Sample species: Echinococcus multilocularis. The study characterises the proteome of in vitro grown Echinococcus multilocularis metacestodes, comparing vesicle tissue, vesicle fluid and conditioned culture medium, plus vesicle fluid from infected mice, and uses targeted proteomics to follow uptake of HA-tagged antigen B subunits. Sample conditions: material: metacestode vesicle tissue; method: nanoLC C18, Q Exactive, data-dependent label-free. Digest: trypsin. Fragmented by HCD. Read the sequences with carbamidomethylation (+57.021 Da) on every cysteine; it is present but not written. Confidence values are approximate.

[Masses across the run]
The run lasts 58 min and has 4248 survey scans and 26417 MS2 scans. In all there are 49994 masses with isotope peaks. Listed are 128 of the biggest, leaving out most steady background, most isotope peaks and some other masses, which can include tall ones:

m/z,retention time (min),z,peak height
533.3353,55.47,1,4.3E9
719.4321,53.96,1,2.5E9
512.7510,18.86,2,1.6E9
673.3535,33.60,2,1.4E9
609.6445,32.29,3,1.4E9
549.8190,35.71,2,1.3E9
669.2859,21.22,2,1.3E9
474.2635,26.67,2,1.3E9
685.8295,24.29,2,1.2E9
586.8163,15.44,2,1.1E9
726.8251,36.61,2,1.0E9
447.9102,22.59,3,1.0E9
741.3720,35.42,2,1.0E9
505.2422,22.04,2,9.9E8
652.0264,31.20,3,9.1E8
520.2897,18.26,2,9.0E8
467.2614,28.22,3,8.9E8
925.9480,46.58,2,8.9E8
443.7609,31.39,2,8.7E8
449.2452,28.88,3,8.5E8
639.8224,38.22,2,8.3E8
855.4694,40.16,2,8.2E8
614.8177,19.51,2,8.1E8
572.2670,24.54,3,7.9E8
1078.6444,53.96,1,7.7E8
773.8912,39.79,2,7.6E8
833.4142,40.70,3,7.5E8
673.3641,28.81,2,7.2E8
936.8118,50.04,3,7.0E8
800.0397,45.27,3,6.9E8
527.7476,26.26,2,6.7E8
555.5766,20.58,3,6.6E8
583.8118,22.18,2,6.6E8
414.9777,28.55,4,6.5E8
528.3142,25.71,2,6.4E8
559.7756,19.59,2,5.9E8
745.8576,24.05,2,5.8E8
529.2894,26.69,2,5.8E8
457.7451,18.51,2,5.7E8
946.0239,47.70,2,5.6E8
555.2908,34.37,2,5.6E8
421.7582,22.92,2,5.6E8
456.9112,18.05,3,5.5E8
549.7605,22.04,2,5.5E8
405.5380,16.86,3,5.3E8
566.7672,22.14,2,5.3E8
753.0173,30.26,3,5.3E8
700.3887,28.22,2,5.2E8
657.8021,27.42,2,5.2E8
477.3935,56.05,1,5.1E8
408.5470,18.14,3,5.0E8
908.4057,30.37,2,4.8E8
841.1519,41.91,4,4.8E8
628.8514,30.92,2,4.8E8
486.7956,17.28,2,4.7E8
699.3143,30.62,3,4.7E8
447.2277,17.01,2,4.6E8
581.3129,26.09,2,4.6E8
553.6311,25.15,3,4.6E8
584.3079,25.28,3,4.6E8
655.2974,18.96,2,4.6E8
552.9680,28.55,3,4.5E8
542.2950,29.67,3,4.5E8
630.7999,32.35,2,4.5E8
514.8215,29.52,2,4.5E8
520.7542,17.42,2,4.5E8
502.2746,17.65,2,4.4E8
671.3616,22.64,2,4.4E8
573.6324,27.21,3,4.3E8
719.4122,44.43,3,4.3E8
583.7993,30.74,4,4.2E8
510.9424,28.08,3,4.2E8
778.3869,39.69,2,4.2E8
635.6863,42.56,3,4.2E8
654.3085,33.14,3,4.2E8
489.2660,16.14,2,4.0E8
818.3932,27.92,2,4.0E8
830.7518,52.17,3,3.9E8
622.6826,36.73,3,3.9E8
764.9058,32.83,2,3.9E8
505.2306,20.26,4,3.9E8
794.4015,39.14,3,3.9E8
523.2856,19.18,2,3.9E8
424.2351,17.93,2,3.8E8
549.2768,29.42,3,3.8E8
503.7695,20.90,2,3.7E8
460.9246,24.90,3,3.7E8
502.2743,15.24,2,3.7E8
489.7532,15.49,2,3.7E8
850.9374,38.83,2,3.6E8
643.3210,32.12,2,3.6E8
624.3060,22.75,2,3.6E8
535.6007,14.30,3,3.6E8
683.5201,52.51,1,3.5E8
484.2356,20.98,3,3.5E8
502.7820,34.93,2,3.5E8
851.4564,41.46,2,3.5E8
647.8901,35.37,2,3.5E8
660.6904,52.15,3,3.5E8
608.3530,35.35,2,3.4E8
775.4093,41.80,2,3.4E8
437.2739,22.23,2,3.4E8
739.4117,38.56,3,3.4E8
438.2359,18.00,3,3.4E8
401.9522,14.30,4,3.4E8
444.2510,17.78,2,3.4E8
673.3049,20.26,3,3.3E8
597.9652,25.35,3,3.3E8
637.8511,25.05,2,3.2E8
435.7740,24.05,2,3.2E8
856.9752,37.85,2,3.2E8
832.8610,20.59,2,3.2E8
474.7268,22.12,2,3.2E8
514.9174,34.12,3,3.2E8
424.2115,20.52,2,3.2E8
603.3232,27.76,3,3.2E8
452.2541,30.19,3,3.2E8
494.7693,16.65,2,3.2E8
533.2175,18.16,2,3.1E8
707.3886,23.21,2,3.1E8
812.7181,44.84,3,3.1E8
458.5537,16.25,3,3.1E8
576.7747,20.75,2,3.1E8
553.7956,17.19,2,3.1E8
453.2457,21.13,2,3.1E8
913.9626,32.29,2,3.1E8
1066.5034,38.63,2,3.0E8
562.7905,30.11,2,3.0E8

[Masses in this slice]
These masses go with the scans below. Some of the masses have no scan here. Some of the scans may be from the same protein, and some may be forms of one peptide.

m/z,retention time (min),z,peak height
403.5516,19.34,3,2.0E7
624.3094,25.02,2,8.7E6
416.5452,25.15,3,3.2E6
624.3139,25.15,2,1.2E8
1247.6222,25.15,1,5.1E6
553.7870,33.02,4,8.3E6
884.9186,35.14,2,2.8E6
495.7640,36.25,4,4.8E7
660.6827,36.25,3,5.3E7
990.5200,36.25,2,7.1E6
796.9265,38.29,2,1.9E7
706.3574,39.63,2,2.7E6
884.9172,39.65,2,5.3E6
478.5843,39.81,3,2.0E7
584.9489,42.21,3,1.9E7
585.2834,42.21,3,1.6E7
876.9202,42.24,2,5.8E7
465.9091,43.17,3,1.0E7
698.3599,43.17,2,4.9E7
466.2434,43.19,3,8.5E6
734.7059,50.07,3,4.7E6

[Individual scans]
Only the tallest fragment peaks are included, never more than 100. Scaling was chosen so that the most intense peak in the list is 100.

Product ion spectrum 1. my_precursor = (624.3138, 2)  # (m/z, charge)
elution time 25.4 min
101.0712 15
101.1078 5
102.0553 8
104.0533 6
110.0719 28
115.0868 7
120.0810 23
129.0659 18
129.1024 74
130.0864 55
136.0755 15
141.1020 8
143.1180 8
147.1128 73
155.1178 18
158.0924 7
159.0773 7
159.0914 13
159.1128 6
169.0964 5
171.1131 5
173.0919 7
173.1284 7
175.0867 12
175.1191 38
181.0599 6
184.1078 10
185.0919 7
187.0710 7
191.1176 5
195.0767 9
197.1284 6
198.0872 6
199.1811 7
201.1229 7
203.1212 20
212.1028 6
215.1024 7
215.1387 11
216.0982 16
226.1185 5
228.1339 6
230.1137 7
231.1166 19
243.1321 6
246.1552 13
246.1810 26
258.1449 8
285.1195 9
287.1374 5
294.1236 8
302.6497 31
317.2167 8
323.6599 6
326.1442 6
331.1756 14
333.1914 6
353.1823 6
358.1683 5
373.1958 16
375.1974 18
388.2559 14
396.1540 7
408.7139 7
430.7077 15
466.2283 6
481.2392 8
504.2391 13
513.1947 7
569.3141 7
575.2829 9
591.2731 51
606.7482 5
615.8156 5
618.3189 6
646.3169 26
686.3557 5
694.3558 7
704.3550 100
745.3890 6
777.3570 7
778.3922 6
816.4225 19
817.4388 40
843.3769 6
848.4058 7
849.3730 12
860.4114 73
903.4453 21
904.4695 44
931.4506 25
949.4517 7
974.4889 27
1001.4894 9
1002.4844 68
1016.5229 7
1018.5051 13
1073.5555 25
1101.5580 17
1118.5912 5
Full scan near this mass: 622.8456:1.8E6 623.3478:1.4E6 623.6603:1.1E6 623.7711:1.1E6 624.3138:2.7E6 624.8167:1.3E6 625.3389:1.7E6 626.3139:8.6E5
Labelled peaks: [(704.3550, "y6"), (591.2731, "y5"), (904.4695, "y8"), (817.4388, "y7"), (175.1191, "y1"), (375.1974, "y3"), (129.0659, "b2"), (1101.5580, "y10-H2O"), (101.0712, "a2"), (1018.5051, "y9"), (504.2391, "y4"), (1001.4894, "y9-NH3"), (102.0553, "imm(E)"), (230.1137, "b3"), (158.0924, "y1-NH3"), (212.1028, "b3-H2O"), (326.1442, "b4-H2O"), (358.1683, "y3-NH3"), (287.1374, "y2-NH3")]
Potential peptides:
1. GATNSILSEAER | 0.99
Protein: T-complex protein 1 subunit beta (EmuJ_000702700, A0A068Y3Z8)
Probable second peptide in the scan: RGVMMAVDAAVK/2 at m/z 624.33, with y1 147.1128, y2 246.1810, y3 317.2167, y4 388.2559, b6 646.3169, b8 860.4114, b9 931.4506, b10 1002.4844

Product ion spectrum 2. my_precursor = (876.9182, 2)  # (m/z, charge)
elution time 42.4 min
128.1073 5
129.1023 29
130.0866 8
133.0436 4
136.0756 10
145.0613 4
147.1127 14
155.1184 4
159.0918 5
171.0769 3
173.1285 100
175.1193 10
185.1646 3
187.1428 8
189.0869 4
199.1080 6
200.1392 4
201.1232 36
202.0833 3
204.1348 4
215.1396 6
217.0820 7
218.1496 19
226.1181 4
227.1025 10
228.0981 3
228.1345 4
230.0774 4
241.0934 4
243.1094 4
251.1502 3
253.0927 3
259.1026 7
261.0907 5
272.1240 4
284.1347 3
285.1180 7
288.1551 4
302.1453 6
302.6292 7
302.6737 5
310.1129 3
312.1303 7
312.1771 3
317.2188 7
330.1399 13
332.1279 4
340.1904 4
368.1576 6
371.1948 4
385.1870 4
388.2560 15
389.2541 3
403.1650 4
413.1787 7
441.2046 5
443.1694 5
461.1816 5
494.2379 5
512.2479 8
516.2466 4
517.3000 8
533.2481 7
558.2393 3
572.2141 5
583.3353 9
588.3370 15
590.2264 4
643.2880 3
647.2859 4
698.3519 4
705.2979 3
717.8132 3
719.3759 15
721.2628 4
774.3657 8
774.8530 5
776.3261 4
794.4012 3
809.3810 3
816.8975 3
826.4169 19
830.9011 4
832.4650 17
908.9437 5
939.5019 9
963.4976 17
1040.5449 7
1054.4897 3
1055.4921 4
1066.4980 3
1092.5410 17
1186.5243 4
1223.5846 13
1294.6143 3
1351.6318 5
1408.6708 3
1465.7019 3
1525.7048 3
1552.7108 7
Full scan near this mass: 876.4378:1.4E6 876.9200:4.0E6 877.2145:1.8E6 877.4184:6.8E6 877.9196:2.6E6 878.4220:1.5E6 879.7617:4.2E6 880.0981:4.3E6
Labelled peaks: [(173.1285, "a2"), (201.1232, "b2"), (129.1023, "y1-H2O"), (218.1496, "y2"), (963.4976, "y9"), (832.4650, "y8"), (1092.5410, "y10"), (588.3370, "y6"), (388.2560, "y4"), (719.3759, "y7"), (147.1127, "y1"), (1223.5846, "y11"), (512.2479, "b7-H2O"), (130.0866, "y1-NH3"), (517.3000, "y5"), (317.2188, "y3"), (1552.7108, "y16"), (259.1026, "int SGGG"), (441.2046, "b6-H2O"), (261.0907, "int ME"), (1351.6318, "y13"), (272.1240, "int AEA"), (288.1551, "b3"), (403.1650, "int MAEA"), (200.1392, "y2-H2O"), (371.1948, "int AEAV"), (332.1279, "int AME"), (145.0613, "int SG"), (243.1094, "int GGGA"), (1294.6143, "y12"), (1465.7019, "y15"), (1408.6708, "y14"), (202.0833, "int SGG"), (643.2880, "b8-H2O")]
Potential peptides:
1. TVSGGGAMEMLMAEAVAK | 0.99
Protein: T-complex protein 1 subunit beta (EmuJ_000702700, A0A068Y3Z8)

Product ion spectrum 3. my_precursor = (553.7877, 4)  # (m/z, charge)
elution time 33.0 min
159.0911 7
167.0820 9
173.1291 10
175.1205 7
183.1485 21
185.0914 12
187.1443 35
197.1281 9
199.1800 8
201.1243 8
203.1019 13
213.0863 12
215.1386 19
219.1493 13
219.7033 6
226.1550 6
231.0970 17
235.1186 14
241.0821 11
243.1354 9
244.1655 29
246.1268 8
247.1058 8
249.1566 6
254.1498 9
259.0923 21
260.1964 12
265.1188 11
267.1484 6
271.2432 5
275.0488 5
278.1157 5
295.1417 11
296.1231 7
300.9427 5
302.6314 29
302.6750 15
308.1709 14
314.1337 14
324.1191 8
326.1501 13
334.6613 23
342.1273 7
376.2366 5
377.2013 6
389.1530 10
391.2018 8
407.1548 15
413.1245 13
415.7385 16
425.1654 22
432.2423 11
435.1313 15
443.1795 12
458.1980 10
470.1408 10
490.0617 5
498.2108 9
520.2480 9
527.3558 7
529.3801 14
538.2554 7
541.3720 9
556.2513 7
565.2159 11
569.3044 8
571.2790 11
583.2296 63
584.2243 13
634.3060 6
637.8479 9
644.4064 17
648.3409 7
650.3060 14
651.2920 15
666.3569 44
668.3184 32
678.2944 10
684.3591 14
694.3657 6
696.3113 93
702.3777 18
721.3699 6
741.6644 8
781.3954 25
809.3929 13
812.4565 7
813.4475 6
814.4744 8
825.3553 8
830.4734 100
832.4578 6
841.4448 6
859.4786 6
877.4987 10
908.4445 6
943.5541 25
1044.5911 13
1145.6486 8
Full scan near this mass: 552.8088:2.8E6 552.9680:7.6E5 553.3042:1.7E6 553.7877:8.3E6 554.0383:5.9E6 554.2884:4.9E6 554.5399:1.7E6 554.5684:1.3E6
Labelled peaks: [(830.4734, "y7"), (696.3113, "b6"), (583.2296, "b5"), (187.1443, "y3++"), (668.3184, "a6"), (943.5541, "y8"), (781.3954, "a7"), (644.4064, "y5"), (415.7385, "y7++"), (308.1709, "b3"), (529.3801, "y4"), (809.3929, "b7"), (413.1245, "int HCD"), (260.1964, "y2"), (565.2159, "b5-H2O"), (470.1408, "int GHCD"), (678.2944, "b6-H2O"), (458.1980, "int GEDR"), (637.8479, "y11++"), (1145.6486, "y10"), (812.4565, "y7-H2O"), (813.4475, "y7-NH3")]
Potential peptides:
1. LGHCDLIEETTIGEDRLIK | 0.99
Protein: T-complex protein 1 subunit beta (EmuJ_000702700, A0A068Y3Z8)

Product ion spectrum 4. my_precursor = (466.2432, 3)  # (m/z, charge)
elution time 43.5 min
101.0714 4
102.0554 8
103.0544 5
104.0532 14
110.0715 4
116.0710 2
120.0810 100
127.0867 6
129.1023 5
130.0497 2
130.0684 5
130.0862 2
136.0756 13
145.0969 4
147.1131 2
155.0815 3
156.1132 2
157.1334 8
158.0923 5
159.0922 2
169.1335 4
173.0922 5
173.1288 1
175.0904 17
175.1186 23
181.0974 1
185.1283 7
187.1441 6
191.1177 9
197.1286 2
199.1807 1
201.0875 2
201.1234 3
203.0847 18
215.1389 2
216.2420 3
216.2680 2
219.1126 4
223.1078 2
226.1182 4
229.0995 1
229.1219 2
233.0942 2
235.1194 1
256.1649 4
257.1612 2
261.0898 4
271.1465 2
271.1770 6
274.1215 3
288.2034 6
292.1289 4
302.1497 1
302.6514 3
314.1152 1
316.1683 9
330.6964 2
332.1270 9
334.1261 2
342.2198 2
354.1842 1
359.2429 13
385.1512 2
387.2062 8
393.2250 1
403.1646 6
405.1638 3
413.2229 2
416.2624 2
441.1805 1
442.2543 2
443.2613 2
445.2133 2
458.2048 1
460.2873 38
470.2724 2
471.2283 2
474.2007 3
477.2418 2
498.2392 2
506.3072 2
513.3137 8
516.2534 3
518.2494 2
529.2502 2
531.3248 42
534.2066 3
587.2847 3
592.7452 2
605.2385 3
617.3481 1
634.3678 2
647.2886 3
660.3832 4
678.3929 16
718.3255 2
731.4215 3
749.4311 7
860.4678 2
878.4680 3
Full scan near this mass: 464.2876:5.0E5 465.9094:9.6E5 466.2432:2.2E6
Labelled peaks: [(120.0810, "imm(F)"), (531.3248, "y5"), (460.2873, "y4"), (175.1186, "y1"), (203.0847, "b2"), (175.0904, "a2"), (678.3929, "y6"), (104.0532, "imm(M)"), (359.2429, "y3"), (191.1177, "int AF-CO"), (332.1270, "int AME"), (316.1683, "b3"), (513.3137, "y5-H2O"), (387.2062, "b4"), (157.1334, "int AI-CO"), (102.0554, "imm(E)"), (185.1283, "int AI"), (749.4311, "y7"), (271.1770, "y2-NH3"), (288.2034, "y2"), (403.1646, "int AMEA"), (173.0922, "int AT"), (158.0923, "y1-NH3"), (219.1126, "int AF"), (261.0898, "int ME"), (256.1649, "int AIA"), (660.3832, "y6-H2O"), (145.0969, "int AT-CO"), (731.4215, "y7-H2O"), (878.4680, "y8"), (155.0815, "int AT-H2O"), (647.2886, "b6"), (518.2494, "b5"), (201.0875, "int EA"), (257.1612, "y5-H2O++"), (718.3255, "b7"), (330.6964, "y6-H2O++"), (860.4678, "y8-H2O"), (443.2613, "y4-NH3"), (445.2133, "int IAME"), (233.0942, "int ME-CO"), (314.1152, "int AME-H2O")]
Potential peptides:
1. MAIAMEAFATALR selected as M+1 | 0.99
Protein: T-complex protein 1 subunit beta (EmuJ_000702700, A0A068Y3Z8)

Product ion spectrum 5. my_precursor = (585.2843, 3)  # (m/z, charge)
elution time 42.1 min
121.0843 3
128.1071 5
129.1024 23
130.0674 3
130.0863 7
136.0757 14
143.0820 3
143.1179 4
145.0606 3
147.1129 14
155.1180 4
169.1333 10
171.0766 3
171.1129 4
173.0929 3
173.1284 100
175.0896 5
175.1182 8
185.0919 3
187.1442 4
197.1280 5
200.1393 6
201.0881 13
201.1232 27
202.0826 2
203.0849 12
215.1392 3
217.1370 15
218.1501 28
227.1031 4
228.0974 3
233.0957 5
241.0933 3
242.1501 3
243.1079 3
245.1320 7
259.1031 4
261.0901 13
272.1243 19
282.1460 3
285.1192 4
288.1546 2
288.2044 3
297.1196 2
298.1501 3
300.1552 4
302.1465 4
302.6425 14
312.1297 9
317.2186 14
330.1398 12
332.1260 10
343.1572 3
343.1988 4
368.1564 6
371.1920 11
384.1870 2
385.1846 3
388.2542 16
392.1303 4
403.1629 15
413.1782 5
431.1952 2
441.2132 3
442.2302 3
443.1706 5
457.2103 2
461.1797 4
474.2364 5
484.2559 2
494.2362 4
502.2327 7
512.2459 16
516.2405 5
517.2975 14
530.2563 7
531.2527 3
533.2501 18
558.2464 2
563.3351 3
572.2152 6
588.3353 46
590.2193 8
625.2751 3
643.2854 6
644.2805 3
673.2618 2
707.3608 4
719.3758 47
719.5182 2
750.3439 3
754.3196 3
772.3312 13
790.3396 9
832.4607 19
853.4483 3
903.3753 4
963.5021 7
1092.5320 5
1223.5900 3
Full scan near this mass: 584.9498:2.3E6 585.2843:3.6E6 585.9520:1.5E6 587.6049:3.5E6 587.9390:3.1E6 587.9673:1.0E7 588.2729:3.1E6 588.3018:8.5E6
Labelled peaks: [(173.1284, "a2"), (719.3758, "y7"), (588.3353, "y6"), (218.1501, "y2"), (201.1232, "b2"), (129.1024, "y1-H2O"), (832.4607, "y8"), (272.1243, "int AEA"), (388.2542, "y4"), (512.2459, "b7-H2O"), (217.1370, "int ML-CO"), (403.1629, "int MAEA"), (317.2186, "y3"), (147.1129, "y1"), (517.2975, "y5"), (261.0901, "int ME"), (201.0881, "int AE"), (772.3312, "b9-H2O"), (203.0849, "int AM"), (371.1920, "int AEAV"), (332.1260, "int AME"), (790.3396, "b9"), (130.0863, "y1-NH3"), (530.2563, "b7"), (963.5021, "y9"), (245.1320, "int ML"), (200.1393, "y2-H2O"), (643.2854, "b8-H2O"), (175.0896, "int AM-CO"), (233.0957, "int ME-CO"), (171.1129, "int AV"), (392.1303, "int MEM"), (259.1031, "int SGGG"), (143.1179, "int AV-CO"), (903.3753, "b10-H2O"), (300.1552, "int EAV"), (243.1079, "int GGGA"), (441.2132, "b6-H2O"), (173.0929, "int AE-CO"), (282.1460, "int EAV-H2O"), (242.1501, "int AVA"), (1223.5900, "y11"), (145.0606, "int SG"), (202.0826, "int SGG"), (384.1870, "b5-H2O"), (288.1546, "b3")]
Potential peptides:
1. TVSGGGAMEMLMAEAVAK selected as M+1 | 0.99
Protein: T-complex protein 1 subunit beta (EmuJ_000702700, A0A068Y3Z8)

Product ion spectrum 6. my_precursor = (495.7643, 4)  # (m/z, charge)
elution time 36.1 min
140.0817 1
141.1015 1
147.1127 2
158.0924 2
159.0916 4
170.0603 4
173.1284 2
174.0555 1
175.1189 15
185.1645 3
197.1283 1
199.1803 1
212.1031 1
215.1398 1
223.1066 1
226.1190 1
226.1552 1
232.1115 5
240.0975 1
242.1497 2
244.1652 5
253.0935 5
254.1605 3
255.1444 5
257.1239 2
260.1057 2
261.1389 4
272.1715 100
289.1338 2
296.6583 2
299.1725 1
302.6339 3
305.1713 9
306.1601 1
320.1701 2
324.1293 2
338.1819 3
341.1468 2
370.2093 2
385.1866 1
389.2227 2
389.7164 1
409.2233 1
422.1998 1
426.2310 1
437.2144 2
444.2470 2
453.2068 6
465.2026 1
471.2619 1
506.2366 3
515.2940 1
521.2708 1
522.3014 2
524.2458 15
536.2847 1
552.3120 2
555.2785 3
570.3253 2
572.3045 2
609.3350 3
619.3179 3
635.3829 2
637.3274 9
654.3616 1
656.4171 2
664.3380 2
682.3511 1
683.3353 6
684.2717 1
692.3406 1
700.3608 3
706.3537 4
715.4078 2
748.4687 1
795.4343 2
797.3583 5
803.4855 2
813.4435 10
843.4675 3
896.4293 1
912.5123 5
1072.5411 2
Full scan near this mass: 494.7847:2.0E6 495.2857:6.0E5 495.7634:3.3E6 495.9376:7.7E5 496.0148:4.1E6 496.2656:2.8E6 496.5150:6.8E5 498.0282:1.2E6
Labelled peaks: [(272.1715, "y2"), (175.1189, "y1"), (524.2458, "b5"), (637.3274, "b6"), (453.2068, "b4"), (797.3583, "b7"), (232.1115, "int CV-CO"), (253.0935, "int HD"), (255.1444, "y2-NH3"), (609.3350, "a6"), (506.2366, "b5-H2O"), (843.4675, "y7"), (338.1819, "b3"), (254.1605, "y2-H2O"), (619.3179, "b6-H2O"), (324.1293, "int HDA"), (242.1497, "int LQ"), (437.2144, "int LHDA"), (320.1701, "b3-H2O"), (444.2470, "int TVKD"), (257.1239, "int QQ"), (173.1284, "a2"), (715.4078, "y6"), (260.1057, "int CV"), (370.2093, "int LQQ"), (158.0924, "y1-NH3"), (299.1725, "y5-NH3++"), (896.4293, "b8"), (515.2940, "y4")]
Potential peptides:
1. SLHDALCVLQQTVKDPR | 0.99
Protein: T-complex protein 1 subunit beta (EmuJ_000702700, A0A068Y3Z8)

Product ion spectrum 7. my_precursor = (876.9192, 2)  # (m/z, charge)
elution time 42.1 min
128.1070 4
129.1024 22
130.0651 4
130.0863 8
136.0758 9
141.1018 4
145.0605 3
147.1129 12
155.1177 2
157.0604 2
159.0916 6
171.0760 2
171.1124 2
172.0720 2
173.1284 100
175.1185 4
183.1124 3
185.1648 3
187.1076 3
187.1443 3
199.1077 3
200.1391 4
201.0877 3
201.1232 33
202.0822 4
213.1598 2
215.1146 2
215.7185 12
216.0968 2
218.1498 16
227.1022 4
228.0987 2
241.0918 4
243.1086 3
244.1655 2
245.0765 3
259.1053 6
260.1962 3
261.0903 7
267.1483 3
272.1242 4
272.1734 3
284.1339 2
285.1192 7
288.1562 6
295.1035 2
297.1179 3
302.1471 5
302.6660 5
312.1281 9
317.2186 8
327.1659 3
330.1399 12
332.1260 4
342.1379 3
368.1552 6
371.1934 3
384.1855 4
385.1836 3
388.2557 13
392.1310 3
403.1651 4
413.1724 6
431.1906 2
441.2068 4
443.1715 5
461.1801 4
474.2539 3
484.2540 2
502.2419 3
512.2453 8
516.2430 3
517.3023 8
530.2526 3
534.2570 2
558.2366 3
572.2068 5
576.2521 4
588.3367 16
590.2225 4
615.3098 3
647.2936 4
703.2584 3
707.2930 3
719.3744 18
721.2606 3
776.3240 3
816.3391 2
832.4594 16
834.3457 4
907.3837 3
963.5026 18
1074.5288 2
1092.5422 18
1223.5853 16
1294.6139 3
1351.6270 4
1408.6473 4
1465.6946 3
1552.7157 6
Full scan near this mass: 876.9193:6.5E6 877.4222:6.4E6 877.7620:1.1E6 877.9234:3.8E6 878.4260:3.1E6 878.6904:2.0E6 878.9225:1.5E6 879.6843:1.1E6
The same precursor as scan 2 and at about the same time. The peaks in common include scan 2's y9, y10, y11, y12, y13, y14, y15 and y16.
Labelled peaks: [(173.1284, "a2"), (201.1232, "b2"), (129.1024, "y1-H2O"), (1092.5422, "y10"), (719.3744, "y7"), (963.5026, "y9"), (588.3367, "y6"), (832.4594, "y8"), (1223.5853, "y11"), (218.1498, "y2"), (388.2557, "y4"), (147.1129, "y1"), (517.3023, "y5"), (512.2453, "b7-H2O"), (317.2186, "y3"), (130.0863, "y1-NH3"), (261.0903, "int ME"), (259.1053, "int SGGG"), (1552.7157, "y16"), (288.1562, "b3"), (403.1651, "int MAEA"), (332.1260, "int AME"), (200.1391, "y2-H2O"), (441.2068, "b6-H2O"), (1351.6270, "y13"), (272.1242, "int AEA"), (1408.6473, "y14"), (384.1855, "b5-H2O"), (202.0822, "int SGG"), (392.1310, "int MEM"), (145.0605, "int SG"), (183.1124, "b2-H2O"), (243.1086, "int GGGA"), (1294.6139, "y12"), (201.0877, "int AE"), (371.1934, "int AEAV"), (1465.6946, "y15"), (187.1076, "int VS"), (327.1659, "b4-H2O"), (530.2526, "b7"), (172.0720, "int GGG"), (1074.5288, "y10-H2O"), (171.1124, "int AV")]
Potential peptides:
1. TVSGGGAMEMLMAEAVAK | 0.99
Protein: T-complex protein 1 subunit beta (EmuJ_000702700, A0A068Y3Z8)

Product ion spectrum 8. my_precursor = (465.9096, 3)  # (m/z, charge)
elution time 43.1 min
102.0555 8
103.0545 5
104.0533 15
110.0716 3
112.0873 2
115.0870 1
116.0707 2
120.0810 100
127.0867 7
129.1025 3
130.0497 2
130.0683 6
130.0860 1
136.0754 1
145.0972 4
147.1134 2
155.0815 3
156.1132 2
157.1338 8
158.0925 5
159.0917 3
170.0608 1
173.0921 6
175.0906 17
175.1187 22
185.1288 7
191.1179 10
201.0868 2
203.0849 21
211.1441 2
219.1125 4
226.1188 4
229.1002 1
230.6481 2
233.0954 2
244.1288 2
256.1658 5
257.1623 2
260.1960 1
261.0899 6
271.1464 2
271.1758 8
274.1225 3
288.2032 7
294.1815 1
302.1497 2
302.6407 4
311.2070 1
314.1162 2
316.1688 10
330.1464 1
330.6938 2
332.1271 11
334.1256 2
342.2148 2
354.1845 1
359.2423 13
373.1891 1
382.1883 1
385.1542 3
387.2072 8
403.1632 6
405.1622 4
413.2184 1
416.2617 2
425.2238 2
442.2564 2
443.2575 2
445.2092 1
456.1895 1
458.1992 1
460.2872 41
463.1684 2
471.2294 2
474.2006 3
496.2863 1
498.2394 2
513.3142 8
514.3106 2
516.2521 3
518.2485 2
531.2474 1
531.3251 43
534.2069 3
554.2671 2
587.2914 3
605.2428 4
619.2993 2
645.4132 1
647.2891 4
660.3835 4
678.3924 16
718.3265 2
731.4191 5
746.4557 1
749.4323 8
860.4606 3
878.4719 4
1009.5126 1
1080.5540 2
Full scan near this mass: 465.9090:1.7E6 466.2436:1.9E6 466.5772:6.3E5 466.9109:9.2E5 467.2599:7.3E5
Labelled peaks: [(120.0810, "imm(F)"), (531.3251, "y5"), (460.2872, "y4"), (175.1187, "y1"), (203.0849, "b2"), (175.0906, "a2"), (678.3924, "y6"), (104.0533, "imm(M)"), (359.2423, "y3"), (332.1271, "int AME"), (191.1179, "int AF-CO"), (316.1688, "b3"), (387.2072, "b4"), (102.0555, "imm(E)"), (513.3142, "y5-H2O"), (157.1338, "int AI-CO"), (271.1758, "y2-NH3"), (749.4323, "y7"), (185.1288, "int AI"), (288.2032, "y2"), (173.0921, "int AT"), (261.0899, "int ME"), (403.1632, "int AMEA"), (256.1658, "int AIA"), (158.0925, "y1-NH3"), (731.4191, "y7-H2O"), (647.2891, "b6"), (660.3835, "y6-H2O"), (219.1125, "int AF"), (226.1188, "int ATA-H2O"), (145.0972, "int AT-CO"), (878.4719, "y8"), (860.4606, "y8-H2O"), (155.0815, "int AT-H2O"), (518.2485, "b5"), (443.2575, "y4-NH3"), (342.2148, "y3-NH3"), (201.0868, "int EA"), (112.0873, "imm(R-NH3)"), (718.3265, "b7"), (230.6481, "y4++"), (314.1162, "int AME-H2O"), (233.0954, "int ME-CO"), (330.6938, "y6-H2O++"), (244.1288, "int ATA"), (1080.5540, "y10"), (257.1623, "y5-H2O++"), (445.2092, "int IAME"), (1009.5126, "y9")]
Potential peptides:
1. MAIAMEAFATALR | 0.99
Protein: T-complex protein 1 subunit beta (EmuJ_000702700, A0A068Y3Z8)

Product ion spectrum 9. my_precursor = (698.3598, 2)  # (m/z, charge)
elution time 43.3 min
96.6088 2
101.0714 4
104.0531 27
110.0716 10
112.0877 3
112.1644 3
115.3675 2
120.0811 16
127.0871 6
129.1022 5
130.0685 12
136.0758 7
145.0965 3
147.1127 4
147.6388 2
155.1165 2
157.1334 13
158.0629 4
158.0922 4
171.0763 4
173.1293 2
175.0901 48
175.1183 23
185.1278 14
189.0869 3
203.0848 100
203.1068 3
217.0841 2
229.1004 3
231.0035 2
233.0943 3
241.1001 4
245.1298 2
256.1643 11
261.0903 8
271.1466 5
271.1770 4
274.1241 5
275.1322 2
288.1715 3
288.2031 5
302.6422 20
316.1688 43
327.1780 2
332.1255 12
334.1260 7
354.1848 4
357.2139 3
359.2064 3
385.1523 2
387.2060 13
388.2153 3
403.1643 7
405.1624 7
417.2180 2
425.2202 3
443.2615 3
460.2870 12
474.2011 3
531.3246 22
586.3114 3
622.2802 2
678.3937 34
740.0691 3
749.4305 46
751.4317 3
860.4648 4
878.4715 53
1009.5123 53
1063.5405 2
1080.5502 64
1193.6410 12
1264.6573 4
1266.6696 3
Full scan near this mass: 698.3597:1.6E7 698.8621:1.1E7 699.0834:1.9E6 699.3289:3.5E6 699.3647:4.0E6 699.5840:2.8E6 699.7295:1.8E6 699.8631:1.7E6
Same neutral mass as scan 8, in a different charge state and at about the same time. The peaks in common include that scan's y2, y4, y5, y6, y7, y8, y9 and y10.
Labelled peaks: [(203.0848, "b2"), (1080.5502, "y10"), (878.4715, "y8"), (1009.5123, "y9"), (175.0901, "a2"), (749.4305, "y7"), (316.1688, "b3"), (678.3937, "y6"), (104.0531, "imm(M)"), (175.1183, "y1"), (531.3246, "y5"), (120.0811, "imm(F)"), (185.1278, "int AI"), (387.2060, "b4"), (157.1334, "int AI-CO"), (460.2870, "y4"), (332.1255, "int AME"), (1193.6410, "y11"), (256.1643, "int AIA"), (261.0903, "int ME"), (403.1643, "int AMEA"), (288.2031, "y2"), (860.4648, "y8-H2O"), (158.0922, "y1-NH3"), (271.1770, "y2-NH3"), (233.0943, "int ME-CO"), (288.1715, "a3"), (357.2139, "int ATAL"), (443.2615, "y4-NH3"), (112.0877, "imm(R-NH3)")]
Potential peptides:
1. MAIAMEAFATALR | 0.99
Protein: T-complex protein 1 subunit beta (EmuJ_000702700, A0A068Y3Z8)

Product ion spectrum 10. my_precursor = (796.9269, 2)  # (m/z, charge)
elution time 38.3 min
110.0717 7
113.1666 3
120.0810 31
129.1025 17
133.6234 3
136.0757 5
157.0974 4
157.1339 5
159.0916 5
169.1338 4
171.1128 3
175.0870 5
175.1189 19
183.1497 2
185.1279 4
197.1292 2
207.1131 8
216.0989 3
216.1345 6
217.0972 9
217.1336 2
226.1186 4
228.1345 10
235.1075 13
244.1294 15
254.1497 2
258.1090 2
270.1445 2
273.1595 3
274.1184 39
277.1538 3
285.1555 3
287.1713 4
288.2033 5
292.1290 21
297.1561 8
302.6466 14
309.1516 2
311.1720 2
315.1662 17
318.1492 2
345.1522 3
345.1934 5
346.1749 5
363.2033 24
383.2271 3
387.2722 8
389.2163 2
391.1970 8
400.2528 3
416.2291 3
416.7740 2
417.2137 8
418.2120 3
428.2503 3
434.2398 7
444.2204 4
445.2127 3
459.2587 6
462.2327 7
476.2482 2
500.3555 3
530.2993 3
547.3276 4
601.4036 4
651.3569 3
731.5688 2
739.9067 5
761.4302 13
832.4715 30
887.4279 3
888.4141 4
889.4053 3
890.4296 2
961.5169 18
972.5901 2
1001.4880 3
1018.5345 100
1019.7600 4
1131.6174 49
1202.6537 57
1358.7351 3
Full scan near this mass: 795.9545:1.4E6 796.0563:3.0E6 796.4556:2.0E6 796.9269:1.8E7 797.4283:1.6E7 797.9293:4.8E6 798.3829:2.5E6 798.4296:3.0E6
Labelled peaks: [(1018.5345, "y9"), (1202.6537, "y11"), (1131.6174, "y10"), (274.1184, "b3-H2O"), (120.0810, "imm(F)"), (832.4715, "y7"), (363.2033, "a4"), (292.1290, "b3"), (175.1189, "y1"), (961.5169, "y8"), (315.1662, "int SGVA"), (129.1025, "int GV-CO"), (244.1294, "int SGV"), (235.1075, "b2"), (761.4302, "y6"), (228.1345, "int GVA"), (217.0972, "b2-H2O"), (391.1970, "b4"), (387.2722, "y3"), (207.1131, "a2"), (462.2327, "b5"), (434.2398, "a5"), (157.1339, "int AL-CO"), (288.2033, "y2"), (601.4036, "y5"), (157.0974, "int GV"), (185.1279, "int AL"), (226.1186, "int SGV-H2O"), (444.2204, "b5-H2O"), (500.3555, "y4"), (1358.7351, "y13"), (171.1128, "int VA"), (258.1090, "int GEA")]
Potential peptides:
1. FSGVALGEACTIVLR | 0.99
Protein: T-complex protein 1 subunit beta (EmuJ_000702700, A0A068Y3Z8)

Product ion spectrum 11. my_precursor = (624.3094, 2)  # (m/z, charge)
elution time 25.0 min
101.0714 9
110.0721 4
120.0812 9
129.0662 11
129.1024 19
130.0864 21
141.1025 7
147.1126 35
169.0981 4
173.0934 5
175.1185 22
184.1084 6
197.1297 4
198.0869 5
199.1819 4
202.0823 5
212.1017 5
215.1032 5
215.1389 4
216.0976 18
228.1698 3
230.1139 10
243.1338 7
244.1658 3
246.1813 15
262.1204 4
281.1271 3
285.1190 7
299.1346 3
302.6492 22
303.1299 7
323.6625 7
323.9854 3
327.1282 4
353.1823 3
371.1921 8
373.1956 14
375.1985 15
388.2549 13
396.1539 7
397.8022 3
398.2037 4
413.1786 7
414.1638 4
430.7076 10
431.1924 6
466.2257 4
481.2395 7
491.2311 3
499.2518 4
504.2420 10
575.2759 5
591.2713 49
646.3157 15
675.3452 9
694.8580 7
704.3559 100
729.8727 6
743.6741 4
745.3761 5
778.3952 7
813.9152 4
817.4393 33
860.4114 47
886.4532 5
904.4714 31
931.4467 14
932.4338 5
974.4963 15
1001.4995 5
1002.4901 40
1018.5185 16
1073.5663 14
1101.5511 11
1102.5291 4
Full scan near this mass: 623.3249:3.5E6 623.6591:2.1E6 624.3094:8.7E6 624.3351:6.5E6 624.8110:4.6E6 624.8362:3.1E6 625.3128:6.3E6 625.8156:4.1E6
The same precursor as scan 1 and at about the same time. Recurring here: scan 1's y1, y3, y4, y5, y6, y7, y8 and y9.
Labelled peaks: [(704.3559, "y6"), (591.2713, "y5"), (817.4393, "y7"), (904.4714, "y8"), (175.1185, "y1"), (216.0976, "int TN"), (1018.5185, "y9"), (375.1985, "y3"), (1101.5511, "y10-H2O"), (129.0662, "b2"), (230.1139, "b3"), (504.2420, "y4"), (101.0714, "a2"), (285.1190, "int TNS-H2O"), (303.1299, "int TNS"), (413.1786, "b5-H2O"), (431.1924, "b5"), (173.0934, "int AT"), (202.0823, "int NS"), (1001.4995, "y9-NH3"), (212.1017, "b3-H2O"), (198.0869, "int TN-H2O"), (886.4532, "y8-H2O"), (1102.5291, "y10-NH3"), (327.1282, "b4-NH3"), (414.1638, "b5-NH3")]
Potential peptides:
1. GATNSILSEAER | 0.90
Protein: T-complex protein 1 subunit beta (EmuJ_000702700, A0A068Y3Z8)

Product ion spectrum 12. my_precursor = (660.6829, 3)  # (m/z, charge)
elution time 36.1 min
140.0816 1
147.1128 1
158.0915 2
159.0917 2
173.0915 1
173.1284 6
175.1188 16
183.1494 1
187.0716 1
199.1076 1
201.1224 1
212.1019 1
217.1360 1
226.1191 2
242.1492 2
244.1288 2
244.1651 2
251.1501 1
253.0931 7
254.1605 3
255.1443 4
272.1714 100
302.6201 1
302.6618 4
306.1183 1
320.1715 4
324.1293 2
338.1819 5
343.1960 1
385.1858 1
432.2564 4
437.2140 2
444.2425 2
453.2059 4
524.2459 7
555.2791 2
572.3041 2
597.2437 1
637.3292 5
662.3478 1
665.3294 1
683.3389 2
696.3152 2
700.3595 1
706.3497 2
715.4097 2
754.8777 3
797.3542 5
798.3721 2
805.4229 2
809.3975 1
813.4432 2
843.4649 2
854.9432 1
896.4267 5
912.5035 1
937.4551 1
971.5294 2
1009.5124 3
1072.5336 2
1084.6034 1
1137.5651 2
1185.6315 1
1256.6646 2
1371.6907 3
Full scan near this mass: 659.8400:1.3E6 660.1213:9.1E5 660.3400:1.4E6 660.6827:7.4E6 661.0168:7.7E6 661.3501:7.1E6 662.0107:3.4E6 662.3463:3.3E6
Same neutral mass as scan 6, in a different charge state and at about the same time. Recurring here: that scan's b5, b6, b7, b8, y1, y2, y6 and y7.
Labelled peaks: [(272.1714, "y2"), (175.1188, "y1"), (253.0931, "int HD"), (524.2459, "b5"), (173.1284, "a2"), (896.4267, "b8"), (338.1819, "b3"), (637.3292, "b6"), (797.3542, "b7"), (320.1715, "b3-H2O"), (255.1443, "y2-NH3"), (453.2059, "b4"), (1009.5124, "b9"), (254.1605, "y2-H2O"), (843.4649, "y7"), (324.1293, "int HDA"), (715.4097, "y6"), (437.2140, "int LHDA"), (244.1288, "int KD"), (242.1492, "int LQ"), (971.5294, "y8"), (158.0915, "y1-NH3"), (444.2425, "int TVKD"), (1137.5651, "b10"), (854.9432, "b15++"), (251.1501, "int LH"), (201.1224, "b2"), (343.1960, "int VKD"), (187.0716, "int DA"), (1084.6034, "y9")]
Potential peptides:
1. SLHDALCVLQQTVKDPR | 0.99
Protein: T-complex protein 1 subunit beta (EmuJ_000702700, A0A068Y3Z8)

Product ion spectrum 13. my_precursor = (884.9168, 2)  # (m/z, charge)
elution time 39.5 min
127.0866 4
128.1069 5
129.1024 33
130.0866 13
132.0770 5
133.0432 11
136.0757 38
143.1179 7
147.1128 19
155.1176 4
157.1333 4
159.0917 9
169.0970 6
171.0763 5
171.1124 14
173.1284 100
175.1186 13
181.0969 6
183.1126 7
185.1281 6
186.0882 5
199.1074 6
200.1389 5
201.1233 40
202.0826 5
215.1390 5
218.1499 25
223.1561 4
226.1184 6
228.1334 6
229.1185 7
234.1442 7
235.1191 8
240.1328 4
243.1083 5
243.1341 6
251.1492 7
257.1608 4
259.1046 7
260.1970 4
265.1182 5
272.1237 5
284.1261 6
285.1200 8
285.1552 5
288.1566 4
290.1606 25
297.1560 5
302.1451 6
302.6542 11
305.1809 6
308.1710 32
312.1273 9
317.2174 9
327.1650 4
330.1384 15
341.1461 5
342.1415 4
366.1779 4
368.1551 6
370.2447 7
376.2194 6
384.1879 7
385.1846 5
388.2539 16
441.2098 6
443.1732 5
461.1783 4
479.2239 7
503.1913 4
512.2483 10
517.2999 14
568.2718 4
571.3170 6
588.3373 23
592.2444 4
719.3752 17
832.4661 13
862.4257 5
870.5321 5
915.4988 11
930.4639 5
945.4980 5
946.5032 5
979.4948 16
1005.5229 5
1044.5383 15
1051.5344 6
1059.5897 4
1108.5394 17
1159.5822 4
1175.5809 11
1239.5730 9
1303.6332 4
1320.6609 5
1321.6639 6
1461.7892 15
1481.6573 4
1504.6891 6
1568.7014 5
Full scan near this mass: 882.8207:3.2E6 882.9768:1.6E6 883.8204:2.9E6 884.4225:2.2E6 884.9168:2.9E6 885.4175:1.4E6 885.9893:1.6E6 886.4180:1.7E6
Compared with scan 7, the neutral mass is about 16.00 Da heavier. Recurring here: scan 7's y1, y2, y3, y4, y5, y6, y7 and y8. Moved by the same mass: that scan's y9 to 979.4948, y10 to 1108.5394, y11 to 1239.5730, y15 to 1481.6573, y16 to 1568.7014.
Labelled peaks: [(173.1284, "a2"), (201.1233, "b2"), (129.1024, "y1-H2O"), (218.1499, "y2"), (588.3373, "y6"), (147.1128, "y1"), (1108.5394, "y10"), (719.3752, "y7"), (979.4948, "y9"), (388.2539, "y4"), (1044.5383, "y10-CH4SO"), (517.2999, "y5"), (832.4661, "y8"), (130.0866, "y1-NH3"), (915.4988, "y9-CH4SO"), (1175.5809, "y11-CH4SO"), (512.2483, "b7-H2O"), (1239.5730, "y11"), (317.2174, "y3"), (259.1046, "int SGGG"), (370.2447, "y4-H2O"), (384.1879, "b5-H2O"), (183.1126, "b2-H2O"), (441.2098, "b6-H2O"), (571.3170, "y6-NH3"), (202.0826, "int SGG"), (272.1237, "int AEA"), (1568.7014, "y16"), (200.1389, "y2-H2O"), (186.0882, "int GGA"), (243.1083, "int GGGA"), (288.1566, "b3"), (327.1650, "b4-H2O"), (1481.6573, "y15"), (1303.6332, "y13-CH4SO")]
Potential peptides:
1. TVSGGGAMEM(+15.99)LMAEAVAK | 0.99
Protein: T-complex protein 1 subunit beta (EmuJ_000702700, A0A068Y3Z8)
Probable second peptide in the scan: GLHPTVISEAFQLAASK/2 at m/z 884.98, with b2 171.1124, y2 234.1442, y3 305.1809, b3 308.1710, y4 376.2194, y10 1051.5344, y14 1461.7892

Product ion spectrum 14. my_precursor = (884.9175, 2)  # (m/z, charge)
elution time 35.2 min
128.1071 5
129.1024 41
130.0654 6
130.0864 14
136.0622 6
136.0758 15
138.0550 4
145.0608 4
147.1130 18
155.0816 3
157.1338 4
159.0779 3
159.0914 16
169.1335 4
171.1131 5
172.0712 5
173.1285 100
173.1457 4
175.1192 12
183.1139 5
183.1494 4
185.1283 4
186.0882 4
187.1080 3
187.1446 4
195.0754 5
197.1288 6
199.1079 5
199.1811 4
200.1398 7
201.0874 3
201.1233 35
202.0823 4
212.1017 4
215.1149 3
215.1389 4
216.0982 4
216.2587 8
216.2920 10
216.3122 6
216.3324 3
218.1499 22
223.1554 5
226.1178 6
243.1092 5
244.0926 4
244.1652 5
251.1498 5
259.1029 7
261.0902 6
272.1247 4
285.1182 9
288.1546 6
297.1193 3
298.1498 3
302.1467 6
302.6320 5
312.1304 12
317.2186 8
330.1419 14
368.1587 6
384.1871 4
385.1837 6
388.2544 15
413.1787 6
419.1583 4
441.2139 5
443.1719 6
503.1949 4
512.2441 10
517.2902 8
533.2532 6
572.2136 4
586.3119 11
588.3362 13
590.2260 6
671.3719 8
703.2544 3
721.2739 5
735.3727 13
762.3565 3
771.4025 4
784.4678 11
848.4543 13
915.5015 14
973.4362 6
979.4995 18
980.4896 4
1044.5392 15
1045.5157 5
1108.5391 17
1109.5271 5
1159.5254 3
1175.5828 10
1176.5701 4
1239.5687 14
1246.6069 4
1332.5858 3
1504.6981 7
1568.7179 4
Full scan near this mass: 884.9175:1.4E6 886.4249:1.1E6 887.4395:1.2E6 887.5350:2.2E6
Same precursor as scan 13, but 4 min earlier. A modification may sit on another residue here, which would move the fragments between the two sites. Recurring here: scan 13's y2, y3, y4, y6, y9, y10, y11 and y16.
Labelled peaks: [(173.1285, "a2"), (129.1024, "y1-H2O"), (201.1233, "b2"), (218.1499, "y2"), (979.4995, "y9"), (147.1130, "y1"), (1108.5391, "y10"), (388.2544, "y4"), (1044.5392, "y10-CH4SO"), (130.0864, "y1-NH3"), (1239.5687, "y11"), (915.5015, "y9-CH4SO"), (588.3362, "y6"), (735.3727, "y7"), (848.4543, "y8"), (1175.5828, "y11-CH4SO"), (512.2441, "b7-H2O"), (317.2186, "y3"), (671.3719, "y7-CH4SO"), (200.1398, "y2-H2O"), (259.1029, "int SGGG"), (261.0902, "int ME"), (288.1546, "b3"), (171.1131, "int AV"), (172.0712, "int GGG"), (243.1092, "int GGGA"), (183.1139, "b2-H2O"), (441.2139, "b6-H2O"), (202.0823, "int SGG"), (145.0608, "int SG"), (186.0882, "int GGA"), (384.1871, "b5-H2O"), (272.1247, "int AEA"), (1568.7179, "y16"), (419.1583, "int M(+15.99)AEA"), (187.1080, "int VS"), (201.0874, "int AE")]
Potential peptides:
1. TVSGGGAMEMLM(+15.99)AEAVAK | 0.99
Protein: T-complex protein 1 subunit beta (EmuJ_000702700, A0A068Y3Z8)

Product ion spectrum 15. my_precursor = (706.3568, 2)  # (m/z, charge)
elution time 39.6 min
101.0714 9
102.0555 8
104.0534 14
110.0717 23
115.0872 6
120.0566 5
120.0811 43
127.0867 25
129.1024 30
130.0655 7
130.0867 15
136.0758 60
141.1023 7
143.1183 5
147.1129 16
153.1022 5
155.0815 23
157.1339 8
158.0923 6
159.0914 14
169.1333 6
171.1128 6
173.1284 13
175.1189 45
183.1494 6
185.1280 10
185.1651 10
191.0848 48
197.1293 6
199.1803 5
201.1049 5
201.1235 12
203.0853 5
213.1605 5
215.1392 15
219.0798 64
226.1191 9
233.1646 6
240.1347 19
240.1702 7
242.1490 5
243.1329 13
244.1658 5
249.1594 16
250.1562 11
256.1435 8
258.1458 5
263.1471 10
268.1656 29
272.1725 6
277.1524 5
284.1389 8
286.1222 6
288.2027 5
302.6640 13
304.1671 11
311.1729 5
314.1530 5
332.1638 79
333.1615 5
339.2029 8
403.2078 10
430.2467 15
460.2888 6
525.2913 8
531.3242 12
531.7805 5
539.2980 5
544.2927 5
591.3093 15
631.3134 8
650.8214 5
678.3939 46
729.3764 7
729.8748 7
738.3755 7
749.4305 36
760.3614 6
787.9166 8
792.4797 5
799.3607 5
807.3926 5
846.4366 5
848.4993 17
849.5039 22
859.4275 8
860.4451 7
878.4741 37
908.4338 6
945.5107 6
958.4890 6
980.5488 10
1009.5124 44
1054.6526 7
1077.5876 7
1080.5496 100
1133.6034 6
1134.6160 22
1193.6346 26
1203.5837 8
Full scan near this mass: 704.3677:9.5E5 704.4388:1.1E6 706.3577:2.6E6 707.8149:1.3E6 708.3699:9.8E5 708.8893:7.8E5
Against scan 8, the neutral mass is about 15.99 Da heavier. Recurring here: that scan's y2, y4, y5, y6, y7, y8, y9 and y10. Moved by the same mass: scan 8's b2 to 219.0798, b3 to 332.1638.
Labelled peaks: [(1080.5496, "y10"), (332.1638, "b3"), (219.0798, "b2"), (191.0848, "a2"), (678.3939, "y6"), (175.1189, "y1"), (1009.5124, "y9"), (120.0811, "imm(F)"), (878.4741, "y8"), (749.4305, "y7"), (268.1656, "b3-CH4SO"), (1193.6346, "y11"), (155.0815, "b2-CH4SO"), (104.0534, "imm(M)"), (531.3242, "y5"), (304.1671, "a3"), (185.1280, "int AI"), (157.1339, "int AI-CO"), (339.2029, "b4-CH4SO"), (102.0555, "imm(E)"), (460.2888, "y4"), (158.0923, "y1-NH3"), (203.0853, "int AM"), (288.2027, "y2"), (314.1530, "b3-H2O")]
Potential peptides:
1. M(+15.99)AIAMEAFATALR | 0.99
Protein: T-complex protein 1 subunit beta (EmuJ_000702700, A0A068Y3Z8)

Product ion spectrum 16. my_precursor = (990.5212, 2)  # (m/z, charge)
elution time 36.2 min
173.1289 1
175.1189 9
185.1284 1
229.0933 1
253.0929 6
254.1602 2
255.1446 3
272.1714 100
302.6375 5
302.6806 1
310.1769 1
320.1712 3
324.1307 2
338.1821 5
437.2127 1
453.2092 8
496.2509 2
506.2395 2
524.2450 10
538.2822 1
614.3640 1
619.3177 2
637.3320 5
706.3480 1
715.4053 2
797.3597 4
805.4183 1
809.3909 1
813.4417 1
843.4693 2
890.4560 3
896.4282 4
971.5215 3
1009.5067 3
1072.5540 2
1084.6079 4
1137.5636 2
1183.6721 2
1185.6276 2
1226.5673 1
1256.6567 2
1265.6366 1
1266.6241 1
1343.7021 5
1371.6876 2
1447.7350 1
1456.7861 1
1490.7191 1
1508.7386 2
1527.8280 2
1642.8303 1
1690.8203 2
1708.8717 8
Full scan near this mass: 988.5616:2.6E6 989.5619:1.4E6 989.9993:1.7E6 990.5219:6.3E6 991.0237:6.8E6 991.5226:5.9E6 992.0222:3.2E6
Same neutral mass as scan 6, in a different charge state and at about the same time. Recurring here: that scan's b5, b6, b7, b8, y1, y2, y6 and y7.
Labelled peaks: [(272.1714, "y2"), (524.2450, "b5"), (175.1189, "y1"), (1708.8717, "b15"), (453.2092, "b4"), (253.0929, "int HD"), (1343.7021, "y11"), (338.1821, "b3"), (637.3320, "b6"), (896.4282, "b8"), (1084.6079, "y9"), (797.3597, "b7"), (971.5215, "y8"), (320.1712, "b3-H2O"), (1009.5067, "b9"), (255.1446, "y2-NH3"), (890.4560, "y15++"), (1137.5636, "b10"), (1183.6721, "y10"), (496.2509, "b9-H2O++"), (1527.8280, "y13"), (254.1602, "y2-H2O"), (324.1307, "int HDA"), (506.2395, "b5-H2O"), (843.4693, "y7"), (715.4053, "y6"), (619.3177, "b6-H2O"), (1456.7861, "y12"), (1265.6366, "b11"), (173.1289, "a2"), (437.2127, "int LHDA"), (1642.8303, "y14"), (185.1284, "int AL"), (614.3640, "y5"), (1447.7350, "b13-H2O")]
Potential peptides:
1. SLHDALCVLQQTVKDPR | 0.99
Protein: T-complex protein 1 subunit beta (EmuJ_000702700, A0A068Y3Z8)

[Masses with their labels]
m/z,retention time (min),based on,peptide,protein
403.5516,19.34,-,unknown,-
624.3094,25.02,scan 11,GATNSILSEAER,T-complex protein 1 subunit beta (A0A068Y3Z8)
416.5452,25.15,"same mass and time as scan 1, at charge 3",GATNSILSEAER,T-complex protein 1 subunit beta (A0A068Y3Z8)
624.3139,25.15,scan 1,GATNSILSEAER,T-complex protein 1 subunit beta (A0A068Y3Z8)
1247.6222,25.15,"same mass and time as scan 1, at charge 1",GATNSILSEAER,T-complex protein 1 subunit beta (A0A068Y3Z8)
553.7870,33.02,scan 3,LGHCDLIEETTIGEDRLIK,T-complex protein 1 subunit beta (A0A068Y3Z8)
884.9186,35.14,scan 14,TVSGGGAMEMLM(+15.99)AEAVAK,T-complex protein 1 subunit beta (A0A068Y3Z8)
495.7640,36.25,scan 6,SLHDALCVLQQTVKDPR,T-complex protein 1 subunit beta (A0A068Y3Z8)
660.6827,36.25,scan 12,SLHDALCVLQQTVKDPR,T-complex protein 1 subunit beta (A0A068Y3Z8)
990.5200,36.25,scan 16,SLHDALCVLQQTVKDPR,T-complex protein 1 subunit beta (A0A068Y3Z8)
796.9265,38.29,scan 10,FSGVALGEACTIVLR,T-complex protein 1 subunit beta (A0A068Y3Z8)
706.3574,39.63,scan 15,M(+15.99)AIAMEAFATALR,T-complex protein 1 subunit beta (A0A068Y3Z8)
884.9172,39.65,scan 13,TVSGGGAMEM(+15.99)LMAEAVAK,T-complex protein 1 subunit beta (A0A068Y3Z8)
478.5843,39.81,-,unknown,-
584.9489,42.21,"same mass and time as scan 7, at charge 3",TVSGGGAMEMLMAEAVAK,T-complex protein 1 subunit beta (A0A068Y3Z8)
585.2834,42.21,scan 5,TVSGGGAMEMLMAEAVAK selected as M+1,T-complex protein 1 subunit beta (A0A068Y3Z8)
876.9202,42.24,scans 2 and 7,TVSGGGAMEMLMAEAVAK,T-complex protein 1 subunit beta (A0A068Y3Z8)
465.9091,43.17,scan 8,MAIAMEAFATALR,T-complex protein 1 subunit beta (A0A068Y3Z8)
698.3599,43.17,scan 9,MAIAMEAFATALR,T-complex protein 1 subunit beta (A0A068Y3Z8)
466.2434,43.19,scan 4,MAIAMEAFATALR selected as M+1,T-complex protein 1 subunit beta (A0A068Y3Z8)
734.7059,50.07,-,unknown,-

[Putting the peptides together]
- Scans 1, 2, 3, 4, 5, 6, 7, 8, 9, 10, 11, 12, 13, 14, 15 and 16: 6 peptides of T-complex protein 1 subunit beta (EmuJ_000702700, A0A068Y3Z8). These scans cover residues 424-504 and 513-525 of its 614 residues.